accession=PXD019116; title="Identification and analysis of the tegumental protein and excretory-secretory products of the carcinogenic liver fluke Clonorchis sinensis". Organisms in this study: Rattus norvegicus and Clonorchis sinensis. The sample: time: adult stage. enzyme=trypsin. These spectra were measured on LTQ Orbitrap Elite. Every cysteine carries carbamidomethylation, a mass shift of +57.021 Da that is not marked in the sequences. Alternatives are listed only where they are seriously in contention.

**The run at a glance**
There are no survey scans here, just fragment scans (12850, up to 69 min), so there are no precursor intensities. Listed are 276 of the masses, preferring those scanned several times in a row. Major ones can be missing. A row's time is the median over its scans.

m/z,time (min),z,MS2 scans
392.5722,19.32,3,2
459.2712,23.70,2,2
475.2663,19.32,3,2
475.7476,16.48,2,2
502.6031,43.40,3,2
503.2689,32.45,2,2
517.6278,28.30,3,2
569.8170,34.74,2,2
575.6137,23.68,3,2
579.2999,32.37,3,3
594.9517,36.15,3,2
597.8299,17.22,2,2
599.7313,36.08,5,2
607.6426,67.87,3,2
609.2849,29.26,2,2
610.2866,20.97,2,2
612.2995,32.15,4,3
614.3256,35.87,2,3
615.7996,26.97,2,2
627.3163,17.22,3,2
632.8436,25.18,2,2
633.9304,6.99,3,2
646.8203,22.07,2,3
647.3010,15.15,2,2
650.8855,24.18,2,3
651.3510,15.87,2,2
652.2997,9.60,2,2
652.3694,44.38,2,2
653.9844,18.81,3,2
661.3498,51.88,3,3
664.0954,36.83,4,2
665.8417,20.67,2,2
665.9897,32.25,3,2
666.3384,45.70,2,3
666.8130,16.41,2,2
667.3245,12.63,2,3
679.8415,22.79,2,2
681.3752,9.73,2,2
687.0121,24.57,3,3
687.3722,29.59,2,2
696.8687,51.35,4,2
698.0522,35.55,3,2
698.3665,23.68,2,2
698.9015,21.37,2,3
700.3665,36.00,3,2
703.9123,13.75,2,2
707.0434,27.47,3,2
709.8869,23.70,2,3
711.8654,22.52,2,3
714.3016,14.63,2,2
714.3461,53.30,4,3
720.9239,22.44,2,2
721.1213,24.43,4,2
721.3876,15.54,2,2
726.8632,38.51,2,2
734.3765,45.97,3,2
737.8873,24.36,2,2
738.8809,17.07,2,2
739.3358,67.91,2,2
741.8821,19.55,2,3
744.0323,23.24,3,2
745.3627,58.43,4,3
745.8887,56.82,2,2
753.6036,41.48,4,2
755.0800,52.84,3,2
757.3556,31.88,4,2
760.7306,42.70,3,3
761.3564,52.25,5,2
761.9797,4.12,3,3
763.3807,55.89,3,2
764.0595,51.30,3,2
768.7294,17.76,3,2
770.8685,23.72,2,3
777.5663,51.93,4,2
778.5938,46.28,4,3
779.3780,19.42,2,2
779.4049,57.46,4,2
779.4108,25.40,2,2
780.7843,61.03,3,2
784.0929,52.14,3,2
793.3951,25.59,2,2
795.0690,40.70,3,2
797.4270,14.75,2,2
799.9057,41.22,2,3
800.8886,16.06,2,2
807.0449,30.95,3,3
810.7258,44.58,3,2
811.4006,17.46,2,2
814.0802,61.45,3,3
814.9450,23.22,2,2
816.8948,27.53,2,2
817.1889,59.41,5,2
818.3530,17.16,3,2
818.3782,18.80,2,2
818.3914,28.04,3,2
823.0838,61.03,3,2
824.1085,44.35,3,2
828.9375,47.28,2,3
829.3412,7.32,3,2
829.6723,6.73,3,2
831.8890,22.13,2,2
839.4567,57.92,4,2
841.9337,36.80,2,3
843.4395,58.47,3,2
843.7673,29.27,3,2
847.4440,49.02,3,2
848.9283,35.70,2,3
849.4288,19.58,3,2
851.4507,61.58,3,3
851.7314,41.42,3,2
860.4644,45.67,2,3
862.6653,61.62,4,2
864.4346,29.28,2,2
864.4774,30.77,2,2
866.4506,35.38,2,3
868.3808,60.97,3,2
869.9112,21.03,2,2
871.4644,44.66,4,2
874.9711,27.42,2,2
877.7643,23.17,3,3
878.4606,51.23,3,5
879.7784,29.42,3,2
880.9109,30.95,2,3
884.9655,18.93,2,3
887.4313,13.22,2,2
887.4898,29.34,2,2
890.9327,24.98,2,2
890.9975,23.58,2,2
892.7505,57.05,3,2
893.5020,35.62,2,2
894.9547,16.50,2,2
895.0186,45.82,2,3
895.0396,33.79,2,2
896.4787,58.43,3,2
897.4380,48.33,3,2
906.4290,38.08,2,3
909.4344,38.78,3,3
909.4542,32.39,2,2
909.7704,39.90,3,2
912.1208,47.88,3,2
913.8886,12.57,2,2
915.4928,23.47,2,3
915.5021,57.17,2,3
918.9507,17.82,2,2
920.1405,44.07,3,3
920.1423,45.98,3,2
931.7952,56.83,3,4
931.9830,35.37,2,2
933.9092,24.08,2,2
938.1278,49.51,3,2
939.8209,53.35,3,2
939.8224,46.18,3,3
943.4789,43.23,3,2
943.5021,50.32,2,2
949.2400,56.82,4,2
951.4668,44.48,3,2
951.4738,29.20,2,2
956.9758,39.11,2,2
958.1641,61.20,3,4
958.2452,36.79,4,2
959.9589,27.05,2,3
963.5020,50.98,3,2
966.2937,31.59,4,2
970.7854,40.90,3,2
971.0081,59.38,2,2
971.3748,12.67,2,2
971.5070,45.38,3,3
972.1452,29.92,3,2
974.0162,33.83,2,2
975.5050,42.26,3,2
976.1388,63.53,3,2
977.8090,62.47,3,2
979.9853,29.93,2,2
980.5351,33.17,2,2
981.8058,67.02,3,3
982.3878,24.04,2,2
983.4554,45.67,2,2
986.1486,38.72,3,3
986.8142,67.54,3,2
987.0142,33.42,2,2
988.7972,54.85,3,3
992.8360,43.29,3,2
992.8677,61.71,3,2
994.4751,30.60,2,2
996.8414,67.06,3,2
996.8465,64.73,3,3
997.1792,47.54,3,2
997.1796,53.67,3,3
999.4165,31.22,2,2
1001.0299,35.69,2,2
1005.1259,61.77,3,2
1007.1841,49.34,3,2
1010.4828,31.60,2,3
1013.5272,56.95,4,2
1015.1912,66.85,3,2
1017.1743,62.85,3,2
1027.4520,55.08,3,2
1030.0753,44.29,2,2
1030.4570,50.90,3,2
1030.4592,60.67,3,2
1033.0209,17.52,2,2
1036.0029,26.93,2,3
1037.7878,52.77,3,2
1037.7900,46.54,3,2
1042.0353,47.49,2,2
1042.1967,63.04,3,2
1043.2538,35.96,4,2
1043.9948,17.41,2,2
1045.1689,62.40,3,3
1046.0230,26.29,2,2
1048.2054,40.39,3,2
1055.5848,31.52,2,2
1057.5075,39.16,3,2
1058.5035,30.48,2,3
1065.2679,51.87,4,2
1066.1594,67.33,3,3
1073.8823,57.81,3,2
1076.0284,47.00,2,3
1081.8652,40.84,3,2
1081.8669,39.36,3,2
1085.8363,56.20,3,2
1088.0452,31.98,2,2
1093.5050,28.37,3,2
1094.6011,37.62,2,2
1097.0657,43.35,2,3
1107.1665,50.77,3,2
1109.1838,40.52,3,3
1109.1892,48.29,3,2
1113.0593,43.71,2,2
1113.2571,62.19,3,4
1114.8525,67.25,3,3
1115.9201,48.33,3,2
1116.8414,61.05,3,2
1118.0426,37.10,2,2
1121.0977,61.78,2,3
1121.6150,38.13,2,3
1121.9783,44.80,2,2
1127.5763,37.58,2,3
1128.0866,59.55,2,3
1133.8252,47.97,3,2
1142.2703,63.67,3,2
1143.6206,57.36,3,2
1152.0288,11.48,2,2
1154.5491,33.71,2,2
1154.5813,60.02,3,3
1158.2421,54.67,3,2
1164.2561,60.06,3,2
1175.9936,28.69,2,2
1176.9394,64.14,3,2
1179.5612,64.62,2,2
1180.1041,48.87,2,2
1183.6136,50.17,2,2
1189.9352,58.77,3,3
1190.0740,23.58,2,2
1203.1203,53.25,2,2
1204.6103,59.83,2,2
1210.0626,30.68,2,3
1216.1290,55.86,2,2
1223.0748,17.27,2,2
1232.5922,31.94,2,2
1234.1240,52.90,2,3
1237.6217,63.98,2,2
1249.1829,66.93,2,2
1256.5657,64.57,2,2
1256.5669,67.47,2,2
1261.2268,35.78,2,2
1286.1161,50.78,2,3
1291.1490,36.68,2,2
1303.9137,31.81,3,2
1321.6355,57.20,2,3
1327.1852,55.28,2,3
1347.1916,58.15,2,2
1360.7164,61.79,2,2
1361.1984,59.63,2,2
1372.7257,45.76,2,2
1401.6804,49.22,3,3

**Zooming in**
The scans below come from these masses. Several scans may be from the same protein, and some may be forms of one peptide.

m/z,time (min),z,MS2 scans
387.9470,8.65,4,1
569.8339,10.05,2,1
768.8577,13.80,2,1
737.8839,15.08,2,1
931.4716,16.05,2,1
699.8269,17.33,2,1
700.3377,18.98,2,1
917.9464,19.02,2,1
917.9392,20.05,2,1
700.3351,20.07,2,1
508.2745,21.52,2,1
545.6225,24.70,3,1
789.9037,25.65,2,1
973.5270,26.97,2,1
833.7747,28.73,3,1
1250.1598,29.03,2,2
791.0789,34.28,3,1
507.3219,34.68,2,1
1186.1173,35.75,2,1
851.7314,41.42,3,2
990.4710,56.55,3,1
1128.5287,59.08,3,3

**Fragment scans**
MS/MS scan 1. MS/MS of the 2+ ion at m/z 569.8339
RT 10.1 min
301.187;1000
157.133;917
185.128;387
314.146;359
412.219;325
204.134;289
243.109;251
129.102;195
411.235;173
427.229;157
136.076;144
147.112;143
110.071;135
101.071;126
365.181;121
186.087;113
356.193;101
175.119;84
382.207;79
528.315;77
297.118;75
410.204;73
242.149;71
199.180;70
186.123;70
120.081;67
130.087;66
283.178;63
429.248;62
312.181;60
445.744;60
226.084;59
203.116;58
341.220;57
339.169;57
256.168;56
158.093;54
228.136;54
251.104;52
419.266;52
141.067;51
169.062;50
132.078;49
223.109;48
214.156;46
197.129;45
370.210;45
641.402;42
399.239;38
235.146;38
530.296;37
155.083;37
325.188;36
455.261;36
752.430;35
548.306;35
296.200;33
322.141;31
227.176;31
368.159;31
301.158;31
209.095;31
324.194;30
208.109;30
Interpreted peaks: 101.071 is imm. Q | 129.102 is y1-H2O | 130.087 is y1-NH3 | 147.112 is y1 | 155.083 is int(PG) | 157.133 is a2 | 158.093 is int(AN-CO) | 185.128 is b2 | 186.087 is int(AN) | 186.123 is y2-H2O | 204.134 is y2 | 214.156 is int(QI-CO) | 228.136 is int(VQ) | 242.149 is int(QI) | 243.109 is int(NQ) | 256.168 is b3 | 283.178 is y3-H2O | 301.187 is y3 | 314.146 is int(ANQ) | 325.188 is int(VQP) | 341.220 is int(QIV) | 356.193 is int(NQI) | 370.210 is b4 | 382.207 is int(VQPG) | 411.235 is y4-H2O | 412.219 is y4-NH3 | 427.229 is int(IANQ) | 429.248 is y4 | 455.261 is int(NQIV) | 528.315 is y5 | 641.402 is y6 | 752.430 is y7-NH3
Sequence: AIANQIVQPGK
Chance of being right: 0.99

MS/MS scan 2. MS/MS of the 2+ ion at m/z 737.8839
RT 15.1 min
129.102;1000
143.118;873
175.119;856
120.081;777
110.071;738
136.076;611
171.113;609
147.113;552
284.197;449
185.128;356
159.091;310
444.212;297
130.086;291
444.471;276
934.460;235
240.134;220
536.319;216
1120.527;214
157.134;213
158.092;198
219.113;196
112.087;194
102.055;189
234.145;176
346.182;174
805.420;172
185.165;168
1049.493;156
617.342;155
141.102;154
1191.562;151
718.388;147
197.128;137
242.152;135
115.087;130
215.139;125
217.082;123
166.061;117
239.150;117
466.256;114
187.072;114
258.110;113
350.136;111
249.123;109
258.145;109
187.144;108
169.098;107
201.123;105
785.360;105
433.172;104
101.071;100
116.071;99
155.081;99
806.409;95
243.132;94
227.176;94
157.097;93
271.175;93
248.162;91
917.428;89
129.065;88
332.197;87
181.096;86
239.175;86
Interpreted peaks: 102.055 is imm. E | 112.087 is imm. R-NH3 | 143.118 is a2 | 158.092 is y1-NH3 | 171.113 is b2 | 175.119 is y1 | 258.110 is int(AAD) | 284.197 is b3 | 346.182 is y3 | 617.342 is y6 | 718.388 is y7 | 805.420 is y8 | 917.428 is y9-NH3 | 934.460 is y9 | 1049.493 is y10 | 1120.527 is y11 | 1191.562 is y12
Sequence: GILAADESTGTIGNR
Chance of being right: 0.99

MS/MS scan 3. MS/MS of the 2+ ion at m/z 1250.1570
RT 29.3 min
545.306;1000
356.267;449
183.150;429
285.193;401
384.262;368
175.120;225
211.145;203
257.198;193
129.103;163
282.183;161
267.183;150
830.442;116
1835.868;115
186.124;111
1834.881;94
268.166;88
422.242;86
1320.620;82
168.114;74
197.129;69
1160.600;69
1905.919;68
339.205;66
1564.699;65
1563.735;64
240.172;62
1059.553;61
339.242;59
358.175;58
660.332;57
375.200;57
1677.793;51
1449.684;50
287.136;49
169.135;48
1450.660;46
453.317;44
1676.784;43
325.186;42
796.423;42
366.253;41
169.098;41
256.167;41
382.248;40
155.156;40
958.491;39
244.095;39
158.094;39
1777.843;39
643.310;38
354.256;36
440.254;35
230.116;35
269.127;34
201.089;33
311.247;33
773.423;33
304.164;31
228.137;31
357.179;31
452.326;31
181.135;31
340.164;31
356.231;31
Interpreted peaks: 158.094 is y1-NH3 | 168.114 is b2-H2O | 169.098 is b2-NH3 | 169.135 is int(VP-CO) | 175.120 is y1 | 183.150 is int(PL-CO) | 186.124 is b2 | 197.129 is int(VP) | 201.089 is int(AE) | 211.145 is int(PL) | 228.137 is int(LN) | 230.116 is int(TQ) | 244.095 is int(NE) | 256.167 is int(GVV) | 257.198 is a3 | 267.183 is b3-H2O | 268.166 is b3-NH3 | 282.183 is int(PLA) | 285.193 is b3 | 287.136 is y2-NH3 | 304.164 is y2 | 339.205 is int(PLAG) | 356.267 is a4 | 357.179 is int(LNE) | 358.175 is y3-NH3 | 366.253 is b4-H2O | 375.200 is y3 | 384.262 is b4 | 440.254 is int(PLAGT) | 545.306 is y5 | 643.310 is y6-NH3 | 660.332 is y6 | 773.423 is y7 | 830.442 is y8 | 958.491 is y9 | 1059.553 is y10 | 1160.600 is y11 | 1320.620 is y12 | 1449.684 is y13 | 1563.735 is y14 | 1676.784 is y15 | 1677.793 is y15 isotope | 1777.843 is y16 | 1834.881 is y17 | 1905.919 is y18
Sequence: KGVVPLAGTLNECTTQGLDGLAER
Chance of being right: 0.99

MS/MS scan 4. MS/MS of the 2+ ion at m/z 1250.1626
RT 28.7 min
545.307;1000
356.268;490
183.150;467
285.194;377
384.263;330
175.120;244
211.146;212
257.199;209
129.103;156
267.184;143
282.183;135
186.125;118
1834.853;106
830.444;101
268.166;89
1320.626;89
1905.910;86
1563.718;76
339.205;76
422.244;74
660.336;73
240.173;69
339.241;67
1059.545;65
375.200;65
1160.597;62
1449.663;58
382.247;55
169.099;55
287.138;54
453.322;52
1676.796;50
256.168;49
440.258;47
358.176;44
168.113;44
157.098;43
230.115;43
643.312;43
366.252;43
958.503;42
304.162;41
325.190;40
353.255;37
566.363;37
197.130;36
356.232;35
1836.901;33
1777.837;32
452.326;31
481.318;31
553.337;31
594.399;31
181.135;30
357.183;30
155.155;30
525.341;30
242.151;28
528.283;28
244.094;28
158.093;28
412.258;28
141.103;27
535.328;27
The same precursor as scan 3. Shared peaks include that scan's y11, y12, y13, y14, y15, y16, y17 and y18.
Interpreted peaks: 129.103 is int(GV-CO) | 157.098 is int(GV) | 158.093 is y1-NH3 | 168.113 is b2-H2O | 169.099 is b2-NH3 | 175.120 is y1 | 183.150 is int(PL-CO) | 186.125 is b2 | 197.130 is int(VP) | 211.146 is int(PL) | 230.115 is int(TQ) | 242.151 is int(LAG) | 244.094 is int(NE) | 256.168 is int(GVV) | 257.199 is a3 | 267.184 is b3-H2O | 268.166 is b3-NH3 | 282.183 is int(PLA) | 285.194 is b3 | 287.138 is y2-NH3 | 304.162 is y2 | 339.205 is int(PLAG) | 356.268 is a4 | 358.176 is y3-NH3 | 366.252 is b4-H2O | 375.200 is y3 | 384.263 is b4 | 453.322 is a5 | 481.318 is b5 | 528.283 is y5-NH3 | 545.307 is y5 | 553.337 is int(PLAGTL) | 594.399 is b6 | 643.312 is y6-NH3 | 660.336 is y6 | 830.444 is y8 | 958.503 is y9 | 1059.545 is y10 | 1160.597 is y11 | 1320.626 is y12 | 1449.663 is y13 | 1563.718 is y14 | 1676.796 is y15 | 1777.837 is y16 | 1834.853 is y17 | 1905.910 is y18
Sequence: KGVVPLAGTLNECTTQGLDGLAER
Chance of being right: 0.99

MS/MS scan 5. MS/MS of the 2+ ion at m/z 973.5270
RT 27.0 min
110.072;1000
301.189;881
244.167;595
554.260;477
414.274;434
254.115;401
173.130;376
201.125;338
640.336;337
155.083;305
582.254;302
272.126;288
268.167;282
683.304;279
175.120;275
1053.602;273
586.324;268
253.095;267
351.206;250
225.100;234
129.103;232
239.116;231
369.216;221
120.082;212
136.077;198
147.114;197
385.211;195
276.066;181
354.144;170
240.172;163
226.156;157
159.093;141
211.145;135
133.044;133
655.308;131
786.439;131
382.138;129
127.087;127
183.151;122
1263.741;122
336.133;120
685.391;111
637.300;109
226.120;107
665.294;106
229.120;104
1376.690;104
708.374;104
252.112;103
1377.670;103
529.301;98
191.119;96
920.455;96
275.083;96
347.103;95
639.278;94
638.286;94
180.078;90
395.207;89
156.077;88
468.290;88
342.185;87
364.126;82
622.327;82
Interpreted peaks: 110.072 is imm. H | 127.087 is int(PG-CO) | 129.103 is y1-H2O | 147.114 is y1 | 155.083 is int(PG) | 173.130 is a2 | 183.151 is int(PL-CO) | 201.125 is b2 | 211.145 is int(PL) | 225.100 is int(DH-CO) | 226.156 is y2-H2O | 229.120 is int(DI) | 239.116 is int(HT) | 244.167 is y2 | 253.095 is int(DH) | 268.167 is int(LPG) | 272.126 is int(VGD) | 301.189 is y3 | 336.133 is int(DHT-H2O) | 354.144 is int(DHT) | 364.126 is int(EDH-H2O) | 369.216 is int(PGIT) | 382.138 is int(EDH) | 385.211 is int(VGDI) | 414.274 is y4 | 529.301 is y5 | 554.260 is a5 | 582.254 is b5 | 586.324 is y6 | 622.327 is b12-H2O^2+ | 655.308 is a6 | 665.294 is b6-H2O | 683.304 is b6 | 685.391 is y7 | 786.439 is y8 | 1053.602 is y11 | 1263.741 is y13
Sequence: SLEDHTPLPGITVGDIGPK
Chance of being right: 0.99

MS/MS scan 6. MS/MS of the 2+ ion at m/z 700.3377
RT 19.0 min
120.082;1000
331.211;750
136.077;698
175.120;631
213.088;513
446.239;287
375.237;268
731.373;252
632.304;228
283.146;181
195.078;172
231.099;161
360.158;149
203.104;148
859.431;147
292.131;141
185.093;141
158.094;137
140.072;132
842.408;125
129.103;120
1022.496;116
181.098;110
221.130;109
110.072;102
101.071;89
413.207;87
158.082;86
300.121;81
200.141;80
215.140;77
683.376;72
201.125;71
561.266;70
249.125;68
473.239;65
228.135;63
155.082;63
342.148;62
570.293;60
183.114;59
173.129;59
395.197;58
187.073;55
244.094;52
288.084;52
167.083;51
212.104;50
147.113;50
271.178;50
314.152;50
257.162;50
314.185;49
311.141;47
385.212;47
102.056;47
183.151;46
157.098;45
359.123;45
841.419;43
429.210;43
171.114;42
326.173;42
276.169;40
Interpreted peaks: 101.071 is imm. Q | 102.056 is a1 | 120.082 is imm. F | 129.103 is int(GV-CO) | 136.077 is imm. Y | 157.098 is int(GV) | 158.094 is y1-NH3 | 171.114 is int(VA) | 175.120 is y1 | 187.073 is int(AD) | 200.141 is int(QV-CO) | 203.104 is a2 | 213.088 is b2-H2O | 221.130 is int(TF-CO) | 228.135 is int(QV) | 231.099 is b2 | 249.125 is int(TF) | 257.162 is y2-NH3 | 283.146 is int(FY-CO) | 288.084 is int(DDG) | 292.131 is int(YQ) | 311.141 is int(FY) | 314.185 is y3-NH3 | 331.211 is y3 | 359.123 is int(ADDG) | 360.158 is b3-H2O | 429.210 is y4-NH3 | 446.239 is y4 | 561.266 is y5 | 632.304 is y6 | 731.373 is y7 | 841.419 is y8-H2O | 842.408 is y8-NH3 | 859.431 is y8 | 1022.496 is y9
Sequence: ETFYQVADDGVR
Chance of being right: 0.99

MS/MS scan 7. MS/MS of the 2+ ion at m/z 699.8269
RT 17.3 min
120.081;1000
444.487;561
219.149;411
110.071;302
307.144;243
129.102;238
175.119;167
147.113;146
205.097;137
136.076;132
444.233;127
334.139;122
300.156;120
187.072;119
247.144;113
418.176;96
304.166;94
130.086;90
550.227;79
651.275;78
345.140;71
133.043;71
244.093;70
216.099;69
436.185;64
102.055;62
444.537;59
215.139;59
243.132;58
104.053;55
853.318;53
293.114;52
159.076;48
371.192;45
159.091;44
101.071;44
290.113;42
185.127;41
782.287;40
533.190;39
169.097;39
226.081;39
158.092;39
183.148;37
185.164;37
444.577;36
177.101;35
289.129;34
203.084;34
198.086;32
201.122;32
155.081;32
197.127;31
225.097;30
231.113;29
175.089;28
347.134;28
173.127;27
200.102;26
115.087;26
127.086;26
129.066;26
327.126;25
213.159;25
Interpreted peaks: 102.055 is imm. E | 104.053 is imm. M | 120.081 is imm. F | 129.102 is y1-H2O | 130.086 is y1-NH3 | 133.043 is imm. C(cam) | 147.113 is y1 | 159.076 is int(GE-CO) | 175.089 is int(AM-CO) | 177.101 is int(FG-CO) | 185.127 is int(LA) | 187.072 is int(GE) | 198.086 is int(TN-H2O) | 203.084 is int(AM) | 205.097 is int(FG) | 215.139 is int(EL-CO) | 216.099 is int(TN) | 219.149 is a2 | 226.081 is int(NE-H2O) | 243.132 is int(EL) | 244.093 is int(NE) | 247.144 is b2 | 290.113 is y2-NH3 | 300.156 is int(GEL) | 304.166 is b3 | 307.144 is y2 | 334.139 is int(FGE) | 345.140 is int(TNE) | 371.192 is int(GELA) | 418.176 is y3-H2O | 436.185 is y3 | 550.227 is y4 | 651.275 is y5
Sequence: VFGELAMTNECK
Chance of being right: 0.99

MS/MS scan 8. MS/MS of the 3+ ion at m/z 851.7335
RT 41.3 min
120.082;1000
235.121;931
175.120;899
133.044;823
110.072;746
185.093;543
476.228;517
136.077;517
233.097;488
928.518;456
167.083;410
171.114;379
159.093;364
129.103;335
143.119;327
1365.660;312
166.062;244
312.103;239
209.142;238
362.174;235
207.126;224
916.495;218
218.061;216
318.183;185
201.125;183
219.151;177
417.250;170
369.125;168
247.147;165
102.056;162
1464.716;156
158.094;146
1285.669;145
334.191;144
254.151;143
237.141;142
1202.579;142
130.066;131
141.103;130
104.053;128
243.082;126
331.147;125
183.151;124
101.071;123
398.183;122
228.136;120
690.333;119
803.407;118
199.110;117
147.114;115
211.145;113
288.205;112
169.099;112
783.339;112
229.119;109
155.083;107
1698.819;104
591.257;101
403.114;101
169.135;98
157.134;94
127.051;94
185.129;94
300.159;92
Interpreted peaks: 102.056 is a1 | 104.053 is imm. M | 110.072 is imm. H | 133.044 is imm. C(cam) | 136.077 is imm. Y | 158.094 is y1-NH3 | 159.093 is imm. W | 175.120 is y1 | 233.097 is a2 | 243.082 is b2-H2O | 331.147 is int(CGL) | 334.191 is int(PHV) | 362.174 is int(TYP) | 398.183 is int(YPH) | 403.114 is b3-H2O | 476.228 is y3 | 591.257 is y4 | 690.333 is y5 | 803.407 is y6 | 916.495 is y7 | 1202.579 is y10 | 1365.660 is y11 | 1464.716 is y12 | 1698.819 is y14
Sequence: EMCGLTYPHVYGNDLLVDWDR
Chance of being right: 0.99

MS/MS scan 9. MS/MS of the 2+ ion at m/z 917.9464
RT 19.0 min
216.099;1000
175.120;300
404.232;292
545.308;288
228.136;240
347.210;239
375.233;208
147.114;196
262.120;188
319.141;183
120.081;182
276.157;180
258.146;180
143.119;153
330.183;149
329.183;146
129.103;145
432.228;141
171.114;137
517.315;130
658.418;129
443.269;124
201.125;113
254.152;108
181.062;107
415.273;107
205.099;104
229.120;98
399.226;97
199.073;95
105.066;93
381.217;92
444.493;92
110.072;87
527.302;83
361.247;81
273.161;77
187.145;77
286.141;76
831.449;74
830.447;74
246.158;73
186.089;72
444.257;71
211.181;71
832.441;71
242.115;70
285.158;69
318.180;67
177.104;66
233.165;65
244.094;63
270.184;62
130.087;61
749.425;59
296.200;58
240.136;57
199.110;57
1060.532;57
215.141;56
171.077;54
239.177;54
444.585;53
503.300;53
Compared with scan 3, the neutral mass is about 664.42 Da lighter. The peaks in common include that scan's y1, y5 and y8.
Interpreted peaks: 175.120 is y1 | 254.152 is b3-H2O | 527.302 is y5-H2O | 545.308 is y5 | 830.447 is y8 | 831.449 is y8 isotope
Sequence: GTLNECTTQGLDGLAER
Chance of being right: 0.55

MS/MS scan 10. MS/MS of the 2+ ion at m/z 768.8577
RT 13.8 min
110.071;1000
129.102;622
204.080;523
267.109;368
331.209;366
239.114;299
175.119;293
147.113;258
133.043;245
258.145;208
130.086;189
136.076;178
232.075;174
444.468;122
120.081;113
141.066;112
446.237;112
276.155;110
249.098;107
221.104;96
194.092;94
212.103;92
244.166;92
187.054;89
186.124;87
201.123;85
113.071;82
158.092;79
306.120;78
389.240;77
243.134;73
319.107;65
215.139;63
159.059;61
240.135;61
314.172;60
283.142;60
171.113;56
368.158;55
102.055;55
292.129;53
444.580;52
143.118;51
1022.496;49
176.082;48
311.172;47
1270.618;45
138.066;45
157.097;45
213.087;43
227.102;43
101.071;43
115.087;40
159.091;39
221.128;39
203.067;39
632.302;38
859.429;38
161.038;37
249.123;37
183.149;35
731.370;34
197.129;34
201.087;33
Compared with scan 6, the neutral mass is about 137.04 Da heavier. The peaks in common include scan 6's y1, y3, y4, y6, y7, y8 and y9.
Interpreted peaks: 101.071 is imm. Q | 102.055 is imm. E | 110.071 is imm. H | 120.081 is imm. F | 136.076 is imm. Y | 158.092 is y1-NH3 | 175.119 is y1 | 239.114 is a2 | 249.098 is b2-H2O | 267.109 is b2 | 331.209 is y3 | 368.158 is b3 | 446.237 is y4 | 632.302 is y6 | 731.370 is y7 | 859.429 is y8 | 1022.496 is y9 | 1270.618 is y11
Sequence: HETFYQVADDGVR
Chance of being right: 0.99

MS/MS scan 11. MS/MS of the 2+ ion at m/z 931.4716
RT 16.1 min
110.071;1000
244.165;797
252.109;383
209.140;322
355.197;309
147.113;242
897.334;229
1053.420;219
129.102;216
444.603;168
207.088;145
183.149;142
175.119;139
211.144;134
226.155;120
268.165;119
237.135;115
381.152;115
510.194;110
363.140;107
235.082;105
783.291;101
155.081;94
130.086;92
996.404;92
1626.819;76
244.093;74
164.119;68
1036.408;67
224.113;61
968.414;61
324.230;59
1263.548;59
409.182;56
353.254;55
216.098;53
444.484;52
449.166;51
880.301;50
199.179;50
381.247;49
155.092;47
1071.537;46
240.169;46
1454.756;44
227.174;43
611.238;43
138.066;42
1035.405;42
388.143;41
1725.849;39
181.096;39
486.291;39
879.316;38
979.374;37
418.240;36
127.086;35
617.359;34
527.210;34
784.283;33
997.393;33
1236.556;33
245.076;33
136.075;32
Interpreted peaks: 110.071 is imm. H | 127.086 is int(GP-CO) | 129.102 is y1-H2O | 130.086 is y1-NH3 | 147.113 is y1 | 155.081 is int(GP) | 183.149 is int(PL-CO) | 199.179 is int(LI-CO) | 211.144 is int(PL) | 216.098 is int(NE-CO) | 224.113 is a2 | 226.155 is y2-H2O | 227.174 is int(LI) | 235.082 is b2-NH3 | 244.093 is int(NE) | 244.165 is y2 | 252.109 is b2 | 268.165 is int(GPL) | 324.230 is int(PLI) | 355.197 is y3-H2O | 363.140 is b3-H2O | 381.152 is b3 | 381.247 is int(GPLI) | 388.143 is int(TGDN) | 449.166 is b8^2+ | 486.291 is y4 | 510.194 is b4 | 527.210 is b10^2+ | 611.238 is b5 | 783.291 is b7 | 879.316 is b8-H2O | 880.301 is b8-NH3 | 897.334 is b8 | 979.374 is b9-NH3 | 996.404 is b9 | 1035.405 is b10-H2O | 1036.408 is b10-NH3 | 1053.420 is b10 | 1263.548 is b12
Sequence: HNEETGDNVGPLIIEPK
Chance of being right: 0.99

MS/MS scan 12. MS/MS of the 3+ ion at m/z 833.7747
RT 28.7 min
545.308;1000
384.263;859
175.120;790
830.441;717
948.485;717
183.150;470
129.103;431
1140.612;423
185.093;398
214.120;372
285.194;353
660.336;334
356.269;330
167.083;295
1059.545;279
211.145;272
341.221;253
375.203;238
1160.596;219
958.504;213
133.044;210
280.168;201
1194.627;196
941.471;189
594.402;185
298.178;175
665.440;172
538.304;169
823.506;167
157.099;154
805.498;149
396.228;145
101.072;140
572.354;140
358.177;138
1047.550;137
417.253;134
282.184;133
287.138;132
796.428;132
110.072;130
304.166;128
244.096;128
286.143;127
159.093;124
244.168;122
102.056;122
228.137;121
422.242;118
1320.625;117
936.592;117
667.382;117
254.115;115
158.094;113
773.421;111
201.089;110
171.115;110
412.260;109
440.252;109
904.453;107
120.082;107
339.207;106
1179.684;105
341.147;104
The same neutral mass as scan 3, at another charge. Shared peaks include scan 3's y5, y6, y7, y8, y9, y10, y11 and y12.
Interpreted peaks: 101.072 is imm. Q | 102.056 is imm. E | 129.103 is int(GV-CO) | 133.044 is imm. C(cam) | 157.099 is int(GV) | 158.094 is y1-NH3 | 171.115 is int(GL) | 175.120 is y1 | 183.150 is int(PL-CO) | 201.089 is int(AE) | 211.145 is int(PL) | 228.137 is int(LN) | 244.096 is int(NE) | 282.184 is int(PLA) | 285.194 is b3 | 286.143 is int(GLD) | 287.138 is y2-NH3 | 304.166 is y2 | 339.207 is int(PLAG) | 356.269 is a4 | 358.177 is y3-NH3 | 375.203 is y3 | 384.263 is b4 | 412.260 is b9^2+ | 440.252 is int(PLAGT) | 545.308 is y5 | 594.402 is b6 | 660.336 is y6 | 665.440 is b7 | 773.421 is y7 | 805.498 is b9-H2O | 823.506 is b9 | 830.441 is y8 | 936.592 is b10 | 941.471 is y9-NH3 | 958.504 is y9 | 1059.545 is y10 | 1160.596 is y11 | 1179.684 is b12 | 1320.625 is y12
Sequence: KGVVPLAGTLNECTTQGLDGLAER
Chance of being right: 0.99

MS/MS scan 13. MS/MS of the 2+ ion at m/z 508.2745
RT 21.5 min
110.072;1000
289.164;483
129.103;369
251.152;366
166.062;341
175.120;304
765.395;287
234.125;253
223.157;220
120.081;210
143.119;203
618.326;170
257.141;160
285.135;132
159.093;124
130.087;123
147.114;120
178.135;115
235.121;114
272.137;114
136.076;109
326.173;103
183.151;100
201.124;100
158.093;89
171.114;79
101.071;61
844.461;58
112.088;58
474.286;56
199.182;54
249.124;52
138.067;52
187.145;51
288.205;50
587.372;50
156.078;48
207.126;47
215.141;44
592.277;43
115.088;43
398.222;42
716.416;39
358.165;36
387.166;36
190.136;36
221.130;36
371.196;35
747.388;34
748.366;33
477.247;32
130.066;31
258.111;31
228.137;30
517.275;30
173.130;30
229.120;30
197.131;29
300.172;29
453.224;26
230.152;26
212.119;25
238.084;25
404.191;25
Interpreted peaks: no assignments
Sequence: unidentified

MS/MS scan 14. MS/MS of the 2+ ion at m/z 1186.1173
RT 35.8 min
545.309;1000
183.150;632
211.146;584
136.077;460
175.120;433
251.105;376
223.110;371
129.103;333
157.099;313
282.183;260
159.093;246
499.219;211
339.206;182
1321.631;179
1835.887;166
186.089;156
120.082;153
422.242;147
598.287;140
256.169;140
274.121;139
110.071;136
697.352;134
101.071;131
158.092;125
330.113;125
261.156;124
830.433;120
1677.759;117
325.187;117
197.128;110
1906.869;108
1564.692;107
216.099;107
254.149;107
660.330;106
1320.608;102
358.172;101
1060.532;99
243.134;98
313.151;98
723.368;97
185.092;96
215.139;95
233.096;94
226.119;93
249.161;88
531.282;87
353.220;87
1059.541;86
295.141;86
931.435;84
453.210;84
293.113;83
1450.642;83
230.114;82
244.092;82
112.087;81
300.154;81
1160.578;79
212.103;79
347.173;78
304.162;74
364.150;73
Compared with scan 3, this peptide measures about 128.08 Da lighter. The peaks in common include that scan's y1, y2, y5, y6, y8, y10, y11 and y12.
Interpreted peaks: 101.071 is imm. Q | 112.087 is imm. R-NH3 | 129.103 is a2 | 157.099 is b2 | 158.092 is y1-NH3 | 175.120 is y1 | 212.103 is int(AGT-H2O) | 230.114 is int(AGT) | 256.169 is b3 | 282.183 is int(PLA) | 304.162 is y2 | 353.220 is b4 | 358.172 is y3-NH3 | 545.309 is y5 | 660.330 is y6 | 830.433 is y8 | 1059.541 is y10 | 1160.578 is y11 | 1320.608 is y12
Sequence: GVVPLAGTLNECTTQGLDGLAER
Chance of being right: 0.99

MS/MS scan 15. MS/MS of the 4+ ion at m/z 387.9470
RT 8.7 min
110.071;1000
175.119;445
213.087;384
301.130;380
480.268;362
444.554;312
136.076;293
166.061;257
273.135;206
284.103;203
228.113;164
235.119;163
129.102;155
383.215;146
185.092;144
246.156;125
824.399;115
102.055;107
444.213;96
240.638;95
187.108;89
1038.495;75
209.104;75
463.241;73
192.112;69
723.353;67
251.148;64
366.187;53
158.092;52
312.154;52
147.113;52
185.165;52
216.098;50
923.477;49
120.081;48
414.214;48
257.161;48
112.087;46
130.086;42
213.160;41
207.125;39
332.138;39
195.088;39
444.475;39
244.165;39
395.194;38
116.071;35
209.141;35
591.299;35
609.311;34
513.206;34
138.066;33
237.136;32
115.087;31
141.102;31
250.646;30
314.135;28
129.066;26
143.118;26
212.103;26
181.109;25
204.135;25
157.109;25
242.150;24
Interpreted peaks: 102.055 is imm. E | 110.071 is imm. H | 112.087 is imm. R-NH3 | 136.076 is imm. Y | 157.109 is y1-H2O | 158.092 is y1-NH3 | 175.119 is y1 | 181.109 is int(HA-CO) | 185.092 is int(PD-CO) | 192.112 is y3^2+ | 207.125 is int(HP-CO) | 209.104 is int(HA) | 213.087 is int(PD) | 216.098 is int(TN) | 235.119 is int(HP) | 240.638 is y4^2+ | 246.156 is y2 | 273.135 is int(YH-CO) | 301.130 is int(YH) | 312.154 is int(PDV) | 366.187 is y3-NH3 | 383.215 is y3 | 414.214 is b3 | 463.241 is y4-NH3 | 480.268 is y4 | 513.206 is int(YHPD) | 591.299 is y5-H2O | 609.311 is y5 | 723.353 is y6 | 824.399 is y7 | 923.477 is y8 | 1038.495 is y9
Sequence: LYHPDVTNEPHAR
Chance of being right: 0.99

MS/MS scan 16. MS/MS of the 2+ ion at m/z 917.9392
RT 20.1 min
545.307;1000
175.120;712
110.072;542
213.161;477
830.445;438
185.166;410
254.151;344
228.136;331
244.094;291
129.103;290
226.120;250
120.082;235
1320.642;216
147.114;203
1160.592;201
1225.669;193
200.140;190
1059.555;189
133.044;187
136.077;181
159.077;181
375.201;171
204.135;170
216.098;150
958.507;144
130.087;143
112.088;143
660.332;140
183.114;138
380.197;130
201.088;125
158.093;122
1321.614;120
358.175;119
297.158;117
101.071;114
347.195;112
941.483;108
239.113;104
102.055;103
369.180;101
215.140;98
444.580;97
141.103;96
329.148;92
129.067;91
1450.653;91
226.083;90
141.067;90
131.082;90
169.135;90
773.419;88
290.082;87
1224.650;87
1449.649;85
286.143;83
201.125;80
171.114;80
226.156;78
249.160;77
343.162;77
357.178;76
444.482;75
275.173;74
Relative to scan 14, this peptide measures about 536.36 Da lighter. Shared peaks include that scan's y1, y5, y6, y8, y10 and y11.
Interpreted peaks: 101.071 is imm. Q | 102.055 is imm. E | 112.088 is imm. R-NH3 | 131.082 is a2 | 133.044 is imm. C(cam) | 141.067 is b2-H2O | 158.093 is y1-NH3 | 159.077 is b2 | 175.120 is y1 | 254.151 is b3-H2O | 286.143 is int(GLD) | 343.162 is int(GLDG) | 357.178 is int(LNE) | 358.175 is y3-NH3 | 369.180 is b4-NH3 | 375.201 is y3 | 545.307 is y5 | 660.332 is y6 | 773.419 is y7 | 830.445 is y8 | 941.483 is y9-NH3 | 958.507 is y9 | 1059.555 is y10 | 1160.592 is y11 | 1320.642 is y12 | 1449.649 is y13 | 1450.653 is y13 isotope
Sequence: GTLNECTTQGLDGLAER
Chance of being right: 0.99

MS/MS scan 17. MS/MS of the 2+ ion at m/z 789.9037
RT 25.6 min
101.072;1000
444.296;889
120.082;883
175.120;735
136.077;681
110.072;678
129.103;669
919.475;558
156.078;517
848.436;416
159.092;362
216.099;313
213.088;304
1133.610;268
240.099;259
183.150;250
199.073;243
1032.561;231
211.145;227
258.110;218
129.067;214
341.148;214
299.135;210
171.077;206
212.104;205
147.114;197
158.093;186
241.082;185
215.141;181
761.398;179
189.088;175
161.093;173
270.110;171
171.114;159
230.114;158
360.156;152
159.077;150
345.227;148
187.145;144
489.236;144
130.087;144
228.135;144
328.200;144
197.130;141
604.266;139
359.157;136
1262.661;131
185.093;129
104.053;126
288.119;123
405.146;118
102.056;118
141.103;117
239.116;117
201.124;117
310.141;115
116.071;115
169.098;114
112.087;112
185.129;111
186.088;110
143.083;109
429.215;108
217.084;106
Interpreted peaks: 101.072 is imm. Q | 102.056 is imm. E | 104.053 is imm. M | 112.087 is imm. R-NH3 | 158.093 is y1-NH3 | 161.093 is a2 | 171.077 is b2-H2O | 175.120 is y1 | 189.088 is b2 | 212.104 is int(ASA-H2O) | 230.114 is int(ASA) | 299.135 is b3-H2O | 328.200 is y3-NH3 | 341.148 is int(QET-H2O) | 345.227 is y3 | 359.157 is int(QET) | 405.146 is int(SAMD) | 444.296 is y4 | 761.398 is y7 | 848.436 is y8 | 919.475 is y9 | 1032.561 is y10 | 1133.610 is y11 | 1262.661 is y12
Sequence: TSQETLASAMDVGLR
Chance of being right: 0.99

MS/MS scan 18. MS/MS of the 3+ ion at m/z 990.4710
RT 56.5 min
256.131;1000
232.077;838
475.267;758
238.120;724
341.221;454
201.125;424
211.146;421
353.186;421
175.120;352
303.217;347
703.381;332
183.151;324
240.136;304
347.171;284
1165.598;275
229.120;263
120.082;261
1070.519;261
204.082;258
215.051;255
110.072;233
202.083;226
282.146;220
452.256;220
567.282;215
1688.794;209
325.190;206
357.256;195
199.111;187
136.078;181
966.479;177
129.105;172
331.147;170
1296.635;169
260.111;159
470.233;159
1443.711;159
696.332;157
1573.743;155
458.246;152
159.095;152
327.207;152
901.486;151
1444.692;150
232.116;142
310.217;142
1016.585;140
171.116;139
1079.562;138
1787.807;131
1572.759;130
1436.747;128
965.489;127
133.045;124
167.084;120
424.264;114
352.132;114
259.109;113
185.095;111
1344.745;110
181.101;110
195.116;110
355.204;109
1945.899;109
Interpreted peaks: 120.082 is imm. F | 129.105 is y1-H2O | 133.045 is imm. C(cam) | 204.082 is a2 | 232.077 is b2 | 238.120 is int(PSA-H2O) | 256.131 is int(PSA) | 259.109 is int(NSG) | 282.146 is int(PPS) | 303.217 is y2 | 331.147 is b3 | 353.186 is int(PPSA) | 355.204 is int(SGLP) | 452.256 is int(PPSAV) | 470.233 is int(PSAVD) | 475.267 is y4 | 567.282 is int(PPSAVD) | 703.381 is y6 | 1165.598 is y10 | 1296.635 is y11 | 1443.711 is y12 | 1572.759 is y13
Sequence: ACVENSGLPPSAVDEFMSLFDLDGDRK
Chance of being right: 0.90

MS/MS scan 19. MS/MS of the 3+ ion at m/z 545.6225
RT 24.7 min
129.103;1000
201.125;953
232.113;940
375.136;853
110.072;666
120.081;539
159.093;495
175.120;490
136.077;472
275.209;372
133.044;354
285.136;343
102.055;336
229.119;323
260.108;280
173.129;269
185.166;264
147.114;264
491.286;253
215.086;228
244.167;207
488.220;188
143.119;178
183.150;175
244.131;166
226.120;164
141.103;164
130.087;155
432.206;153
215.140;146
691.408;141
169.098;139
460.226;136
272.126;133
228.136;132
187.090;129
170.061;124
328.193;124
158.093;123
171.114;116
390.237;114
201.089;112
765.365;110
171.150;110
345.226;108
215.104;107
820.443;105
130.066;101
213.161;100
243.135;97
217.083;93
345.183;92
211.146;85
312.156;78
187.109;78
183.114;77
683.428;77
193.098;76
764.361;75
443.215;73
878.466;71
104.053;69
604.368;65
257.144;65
Interpreted peaks: 102.055 is imm. E | 129.103 is y1-H2O | 130.087 is y1-NH3 | 133.044 is a1 | 147.114 is y1 | 187.109 is y3-NH3^2+ | 232.113 is a2 | 260.108 is b2 | 275.209 is y2 | 375.136 is b3 | 390.237 is y3 | 443.215 is int(DIVD) | 460.226 is a4 | 488.220 is b4 | 491.286 is y4 | 604.368 is y5 | 691.408 is y6 | 820.443 is y7
Sequence: CVDIVDIESITDKK
Chance of being right: 0.99

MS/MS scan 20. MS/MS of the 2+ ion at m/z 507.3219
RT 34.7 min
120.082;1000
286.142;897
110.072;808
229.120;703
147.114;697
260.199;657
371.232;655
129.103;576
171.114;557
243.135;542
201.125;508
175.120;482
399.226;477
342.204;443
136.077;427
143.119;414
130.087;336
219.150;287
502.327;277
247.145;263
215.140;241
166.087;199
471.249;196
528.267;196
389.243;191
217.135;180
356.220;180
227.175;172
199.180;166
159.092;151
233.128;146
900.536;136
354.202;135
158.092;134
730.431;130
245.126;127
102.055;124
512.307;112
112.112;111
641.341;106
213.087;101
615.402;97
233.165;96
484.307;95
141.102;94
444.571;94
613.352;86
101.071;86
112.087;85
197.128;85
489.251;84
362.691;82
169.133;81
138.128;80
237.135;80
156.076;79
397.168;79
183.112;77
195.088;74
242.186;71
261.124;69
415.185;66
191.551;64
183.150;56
Interpreted peaks: 102.055 is imm. E | 129.103 is y1-H2O | 130.087 is y1-NH3 | 143.119 is a2 | 147.114 is y1 | 171.114 is b2 | 242.186 is y2-H2O | 260.199 is y2 | 286.142 is int(GID) | 342.204 is int(IDI) | 356.220 is int(ILE) | 371.232 is y3-H2O | 389.243 is y3 | 399.226 is b4 | 471.249 is int(DILE) | 484.307 is y4-H2O | 502.327 is y4 | 512.307 is b5 | 615.402 is y5 | 730.431 is y6 | 900.536 is y8
Sequence: IGIDILELK
Chance of being right: 0.99

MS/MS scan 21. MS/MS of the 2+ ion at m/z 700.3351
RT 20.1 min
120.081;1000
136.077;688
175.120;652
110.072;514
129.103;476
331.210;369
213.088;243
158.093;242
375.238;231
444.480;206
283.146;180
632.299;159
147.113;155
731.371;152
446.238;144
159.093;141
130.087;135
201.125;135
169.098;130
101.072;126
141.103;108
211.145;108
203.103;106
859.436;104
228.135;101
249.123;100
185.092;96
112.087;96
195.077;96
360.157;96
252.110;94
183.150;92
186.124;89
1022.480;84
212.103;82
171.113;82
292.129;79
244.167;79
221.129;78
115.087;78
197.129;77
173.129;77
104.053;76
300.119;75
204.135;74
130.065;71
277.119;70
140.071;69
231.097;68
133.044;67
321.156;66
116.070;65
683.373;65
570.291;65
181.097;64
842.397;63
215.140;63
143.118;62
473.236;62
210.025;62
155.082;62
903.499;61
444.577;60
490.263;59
Same precursor as scan 6. The peaks in common include scan 6's b2, y1, y3, y4, y6, y7, y8 and y9.
Interpreted peaks: 101.072 is imm. Q | 112.087 is imm. R-NH3 | 120.081 is imm. F | 136.077 is imm. Y | 143.118 is int(VA-CO) | 158.093 is y1-NH3 | 171.113 is int(VA) | 175.120 is y1 | 203.103 is a2 | 213.088 is b2-H2O | 221.129 is int(TF-CO) | 228.135 is int(QV) | 231.097 is b2 | 249.123 is int(TF) | 292.129 is int(YQ) | 331.210 is y3 | 360.157 is b3-H2O | 446.238 is y4 | 632.299 is y6 | 731.371 is y7 | 842.397 is y8-NH3 | 859.436 is y8 | 1022.480 is y9
Sequence: ETFYQVADDGVR
Chance of being right: 0.99

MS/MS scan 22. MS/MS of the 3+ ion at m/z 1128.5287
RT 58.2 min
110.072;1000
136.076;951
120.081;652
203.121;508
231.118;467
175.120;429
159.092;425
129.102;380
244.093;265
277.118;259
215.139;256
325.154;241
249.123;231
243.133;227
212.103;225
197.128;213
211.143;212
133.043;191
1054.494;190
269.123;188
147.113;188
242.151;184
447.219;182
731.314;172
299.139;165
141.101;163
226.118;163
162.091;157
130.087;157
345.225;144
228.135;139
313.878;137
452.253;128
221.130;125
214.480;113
Interpreted peaks: no assignments
Sequence: not identified

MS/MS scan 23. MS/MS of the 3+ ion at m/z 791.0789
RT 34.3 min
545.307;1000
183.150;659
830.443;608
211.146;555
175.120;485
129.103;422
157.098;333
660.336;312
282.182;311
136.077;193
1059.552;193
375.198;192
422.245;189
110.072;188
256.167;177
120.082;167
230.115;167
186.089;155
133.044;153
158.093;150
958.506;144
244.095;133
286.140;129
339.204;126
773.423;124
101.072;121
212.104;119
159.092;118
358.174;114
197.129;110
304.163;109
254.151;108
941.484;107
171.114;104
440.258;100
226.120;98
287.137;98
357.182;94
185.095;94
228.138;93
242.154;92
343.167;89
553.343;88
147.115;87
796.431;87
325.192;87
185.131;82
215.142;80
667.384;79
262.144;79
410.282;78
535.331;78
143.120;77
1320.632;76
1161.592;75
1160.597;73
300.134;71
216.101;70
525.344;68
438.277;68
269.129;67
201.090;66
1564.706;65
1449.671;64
Same neutral mass as scan 14, at another charge. Shared peaks include scan 14's y1, y2, y5, y6, y8, y10, y11 and y12.
Interpreted peaks: 101.072 is imm. Q | 129.103 is a2 | 133.044 is imm. C(cam) | 143.120 is int(GL-CO) | 157.098 is b2 | 158.093 is y1-NH3 | 171.114 is int(GL) | 175.120 is y1 | 183.150 is int(PL-CO) | 185.131 is int(LA) | 186.089 is int(QG) | 197.129 is int(VP) | 201.090 is int(AE) | 211.146 is int(PL) | 212.104 is int(TQ-H2O) | 215.142 is int(TL) | 216.101 is int(NE-CO) | 228.138 is int(LN) | 230.115 is int(TQ) | 244.095 is int(NE) | 256.167 is b3 | 282.182 is int(PLA) | 286.140 is int(GLD) | 287.137 is y2-NH3 | 304.163 is y2 | 339.204 is int(PLAG) | 343.167 is int(GLDG) | 357.182 is int(LNE) | 358.174 is y3-NH3 | 375.198 is y3 | 545.307 is y5 | 660.336 is y6 | 773.423 is y7 | 830.443 is y8 | 941.484 is y9-NH3 | 958.506 is y9 | 1059.552 is y10 | 1160.597 is y11 | 1161.592 is y11 isotope | 1320.632 is y12 | 1449.671 is y13
Sequence: GVVPLAGTLNECTTQGLDGLAER
Chance of being right: 0.99

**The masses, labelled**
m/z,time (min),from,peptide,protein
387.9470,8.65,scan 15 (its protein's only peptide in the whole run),LYHPDVTNEPHAR,Chaperone protein DnaJ (G7Y2R2) (rests on one peptide)
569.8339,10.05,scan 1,AIANQIVQPGK,Fructose-bisphosphate aldolase (A0A8T1MDJ1)
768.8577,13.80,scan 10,HETFYQVADDGVR,Fructose-bisphosphate aldolase (A0A8T1MDJ1)
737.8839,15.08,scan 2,GILAADESTGTIGNR,Fructose-bisphosphate aldolase (A0A8T1MDJ1)
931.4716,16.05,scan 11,HNEETGDNVGPLIIEPK,CDGSH iron-sulfur domain-containing protein 2 homologue (A0A8T1MZV2)
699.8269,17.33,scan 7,VFGELAMTNECK,"Trifunctional enzyme subunit alpha, mitochondrial (A0A8T1M0B2)"
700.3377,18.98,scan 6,ETFYQVADDGVR,Fructose-bisphosphate aldolase (A0A8T1MDJ1)
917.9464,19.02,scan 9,GTLNECTTQGLDGLAER (uncertain),"Fructose-bisphosphate aldolase (A0A8T1MDJ1), if the peptide is right"
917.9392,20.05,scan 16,GTLNECTTQGLDGLAER,Fructose-bisphosphate aldolase (A0A8T1MDJ1)
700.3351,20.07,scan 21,ETFYQVADDGVR,Fructose-bisphosphate aldolase (A0A8T1MDJ1)
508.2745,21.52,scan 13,unassigned,-
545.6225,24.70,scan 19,CVDIVDIESITDKK,CDGSH iron-sulfur domain-containing protein 2 homologue (A0A8T1MZV2)
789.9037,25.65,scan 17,TSQETLASAMDVGLR,"Trifunctional enzyme subunit alpha, mitochondrial (A0A8T1M0B2)"
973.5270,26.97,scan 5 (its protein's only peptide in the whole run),SLEDHTPLPGITVGDIGPK,Acox2 (rests on one peptide)
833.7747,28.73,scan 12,KGVVPLAGTLNECTTQGLDGLAER,Fructose-bisphosphate aldolase (A0A8T1MDJ1)
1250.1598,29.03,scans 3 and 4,KGVVPLAGTLNECTTQGLDGLAER,Fructose-bisphosphate aldolase (A0A8T1MDJ1)
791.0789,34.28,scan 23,GVVPLAGTLNECTTQGLDGLAER,Fructose-bisphosphate aldolase (A0A8T1MDJ1)
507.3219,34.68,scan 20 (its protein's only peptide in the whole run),IGIDILELK,"N(G),N(G)-dimethylarginine dimethylaminohydrolase 1 (A0A8T1MWL4) (rests on one peptide)"
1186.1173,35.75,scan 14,GVVPLAGTLNECTTQGLDGLAER,Fructose-bisphosphate aldolase (A0A8T1MDJ1)
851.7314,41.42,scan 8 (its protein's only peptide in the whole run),EMCGLTYPHVYGNDLLVDWDR,"Probable enoyl-CoA hydratase, mitochondrial (G7YGA2) (rests on one peptide)"
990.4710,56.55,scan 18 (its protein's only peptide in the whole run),ACVENSGLPPSAVDEFMSLFDLDGDRK,16 kDa calcium-binding protein (A0A8T1M4C6) (rests on one peptide)
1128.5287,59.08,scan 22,unassigned,-

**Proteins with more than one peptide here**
- Scans 1, 2, 3, 4, 6, 10, 12, 14, 16, 21 and 23: 7 peptides of Fructose-bisphosphate aldolase (CSKR_113606, A0A8T1MDJ1). These scans cover residues 17-42, 80-92 and 110-133 of its 362 residues. Scan 9 may belong here too.
- Scans 7 and 17: 2 peptides of Trifunctional enzyme subunit alpha, mitochondrial (CSKR_113430, A0A8T1M0B2). These scans cover residues 317-328 and 508-522 of its 756 residues.
- Scans 11 and 19: 2 peptides of CDGSH iron-sulfur domain-containing protein 2 homologue (CSKR_203758, A0A8T1MZV2). These scans cover residues 79-92 and 113-129 of its 132 residues.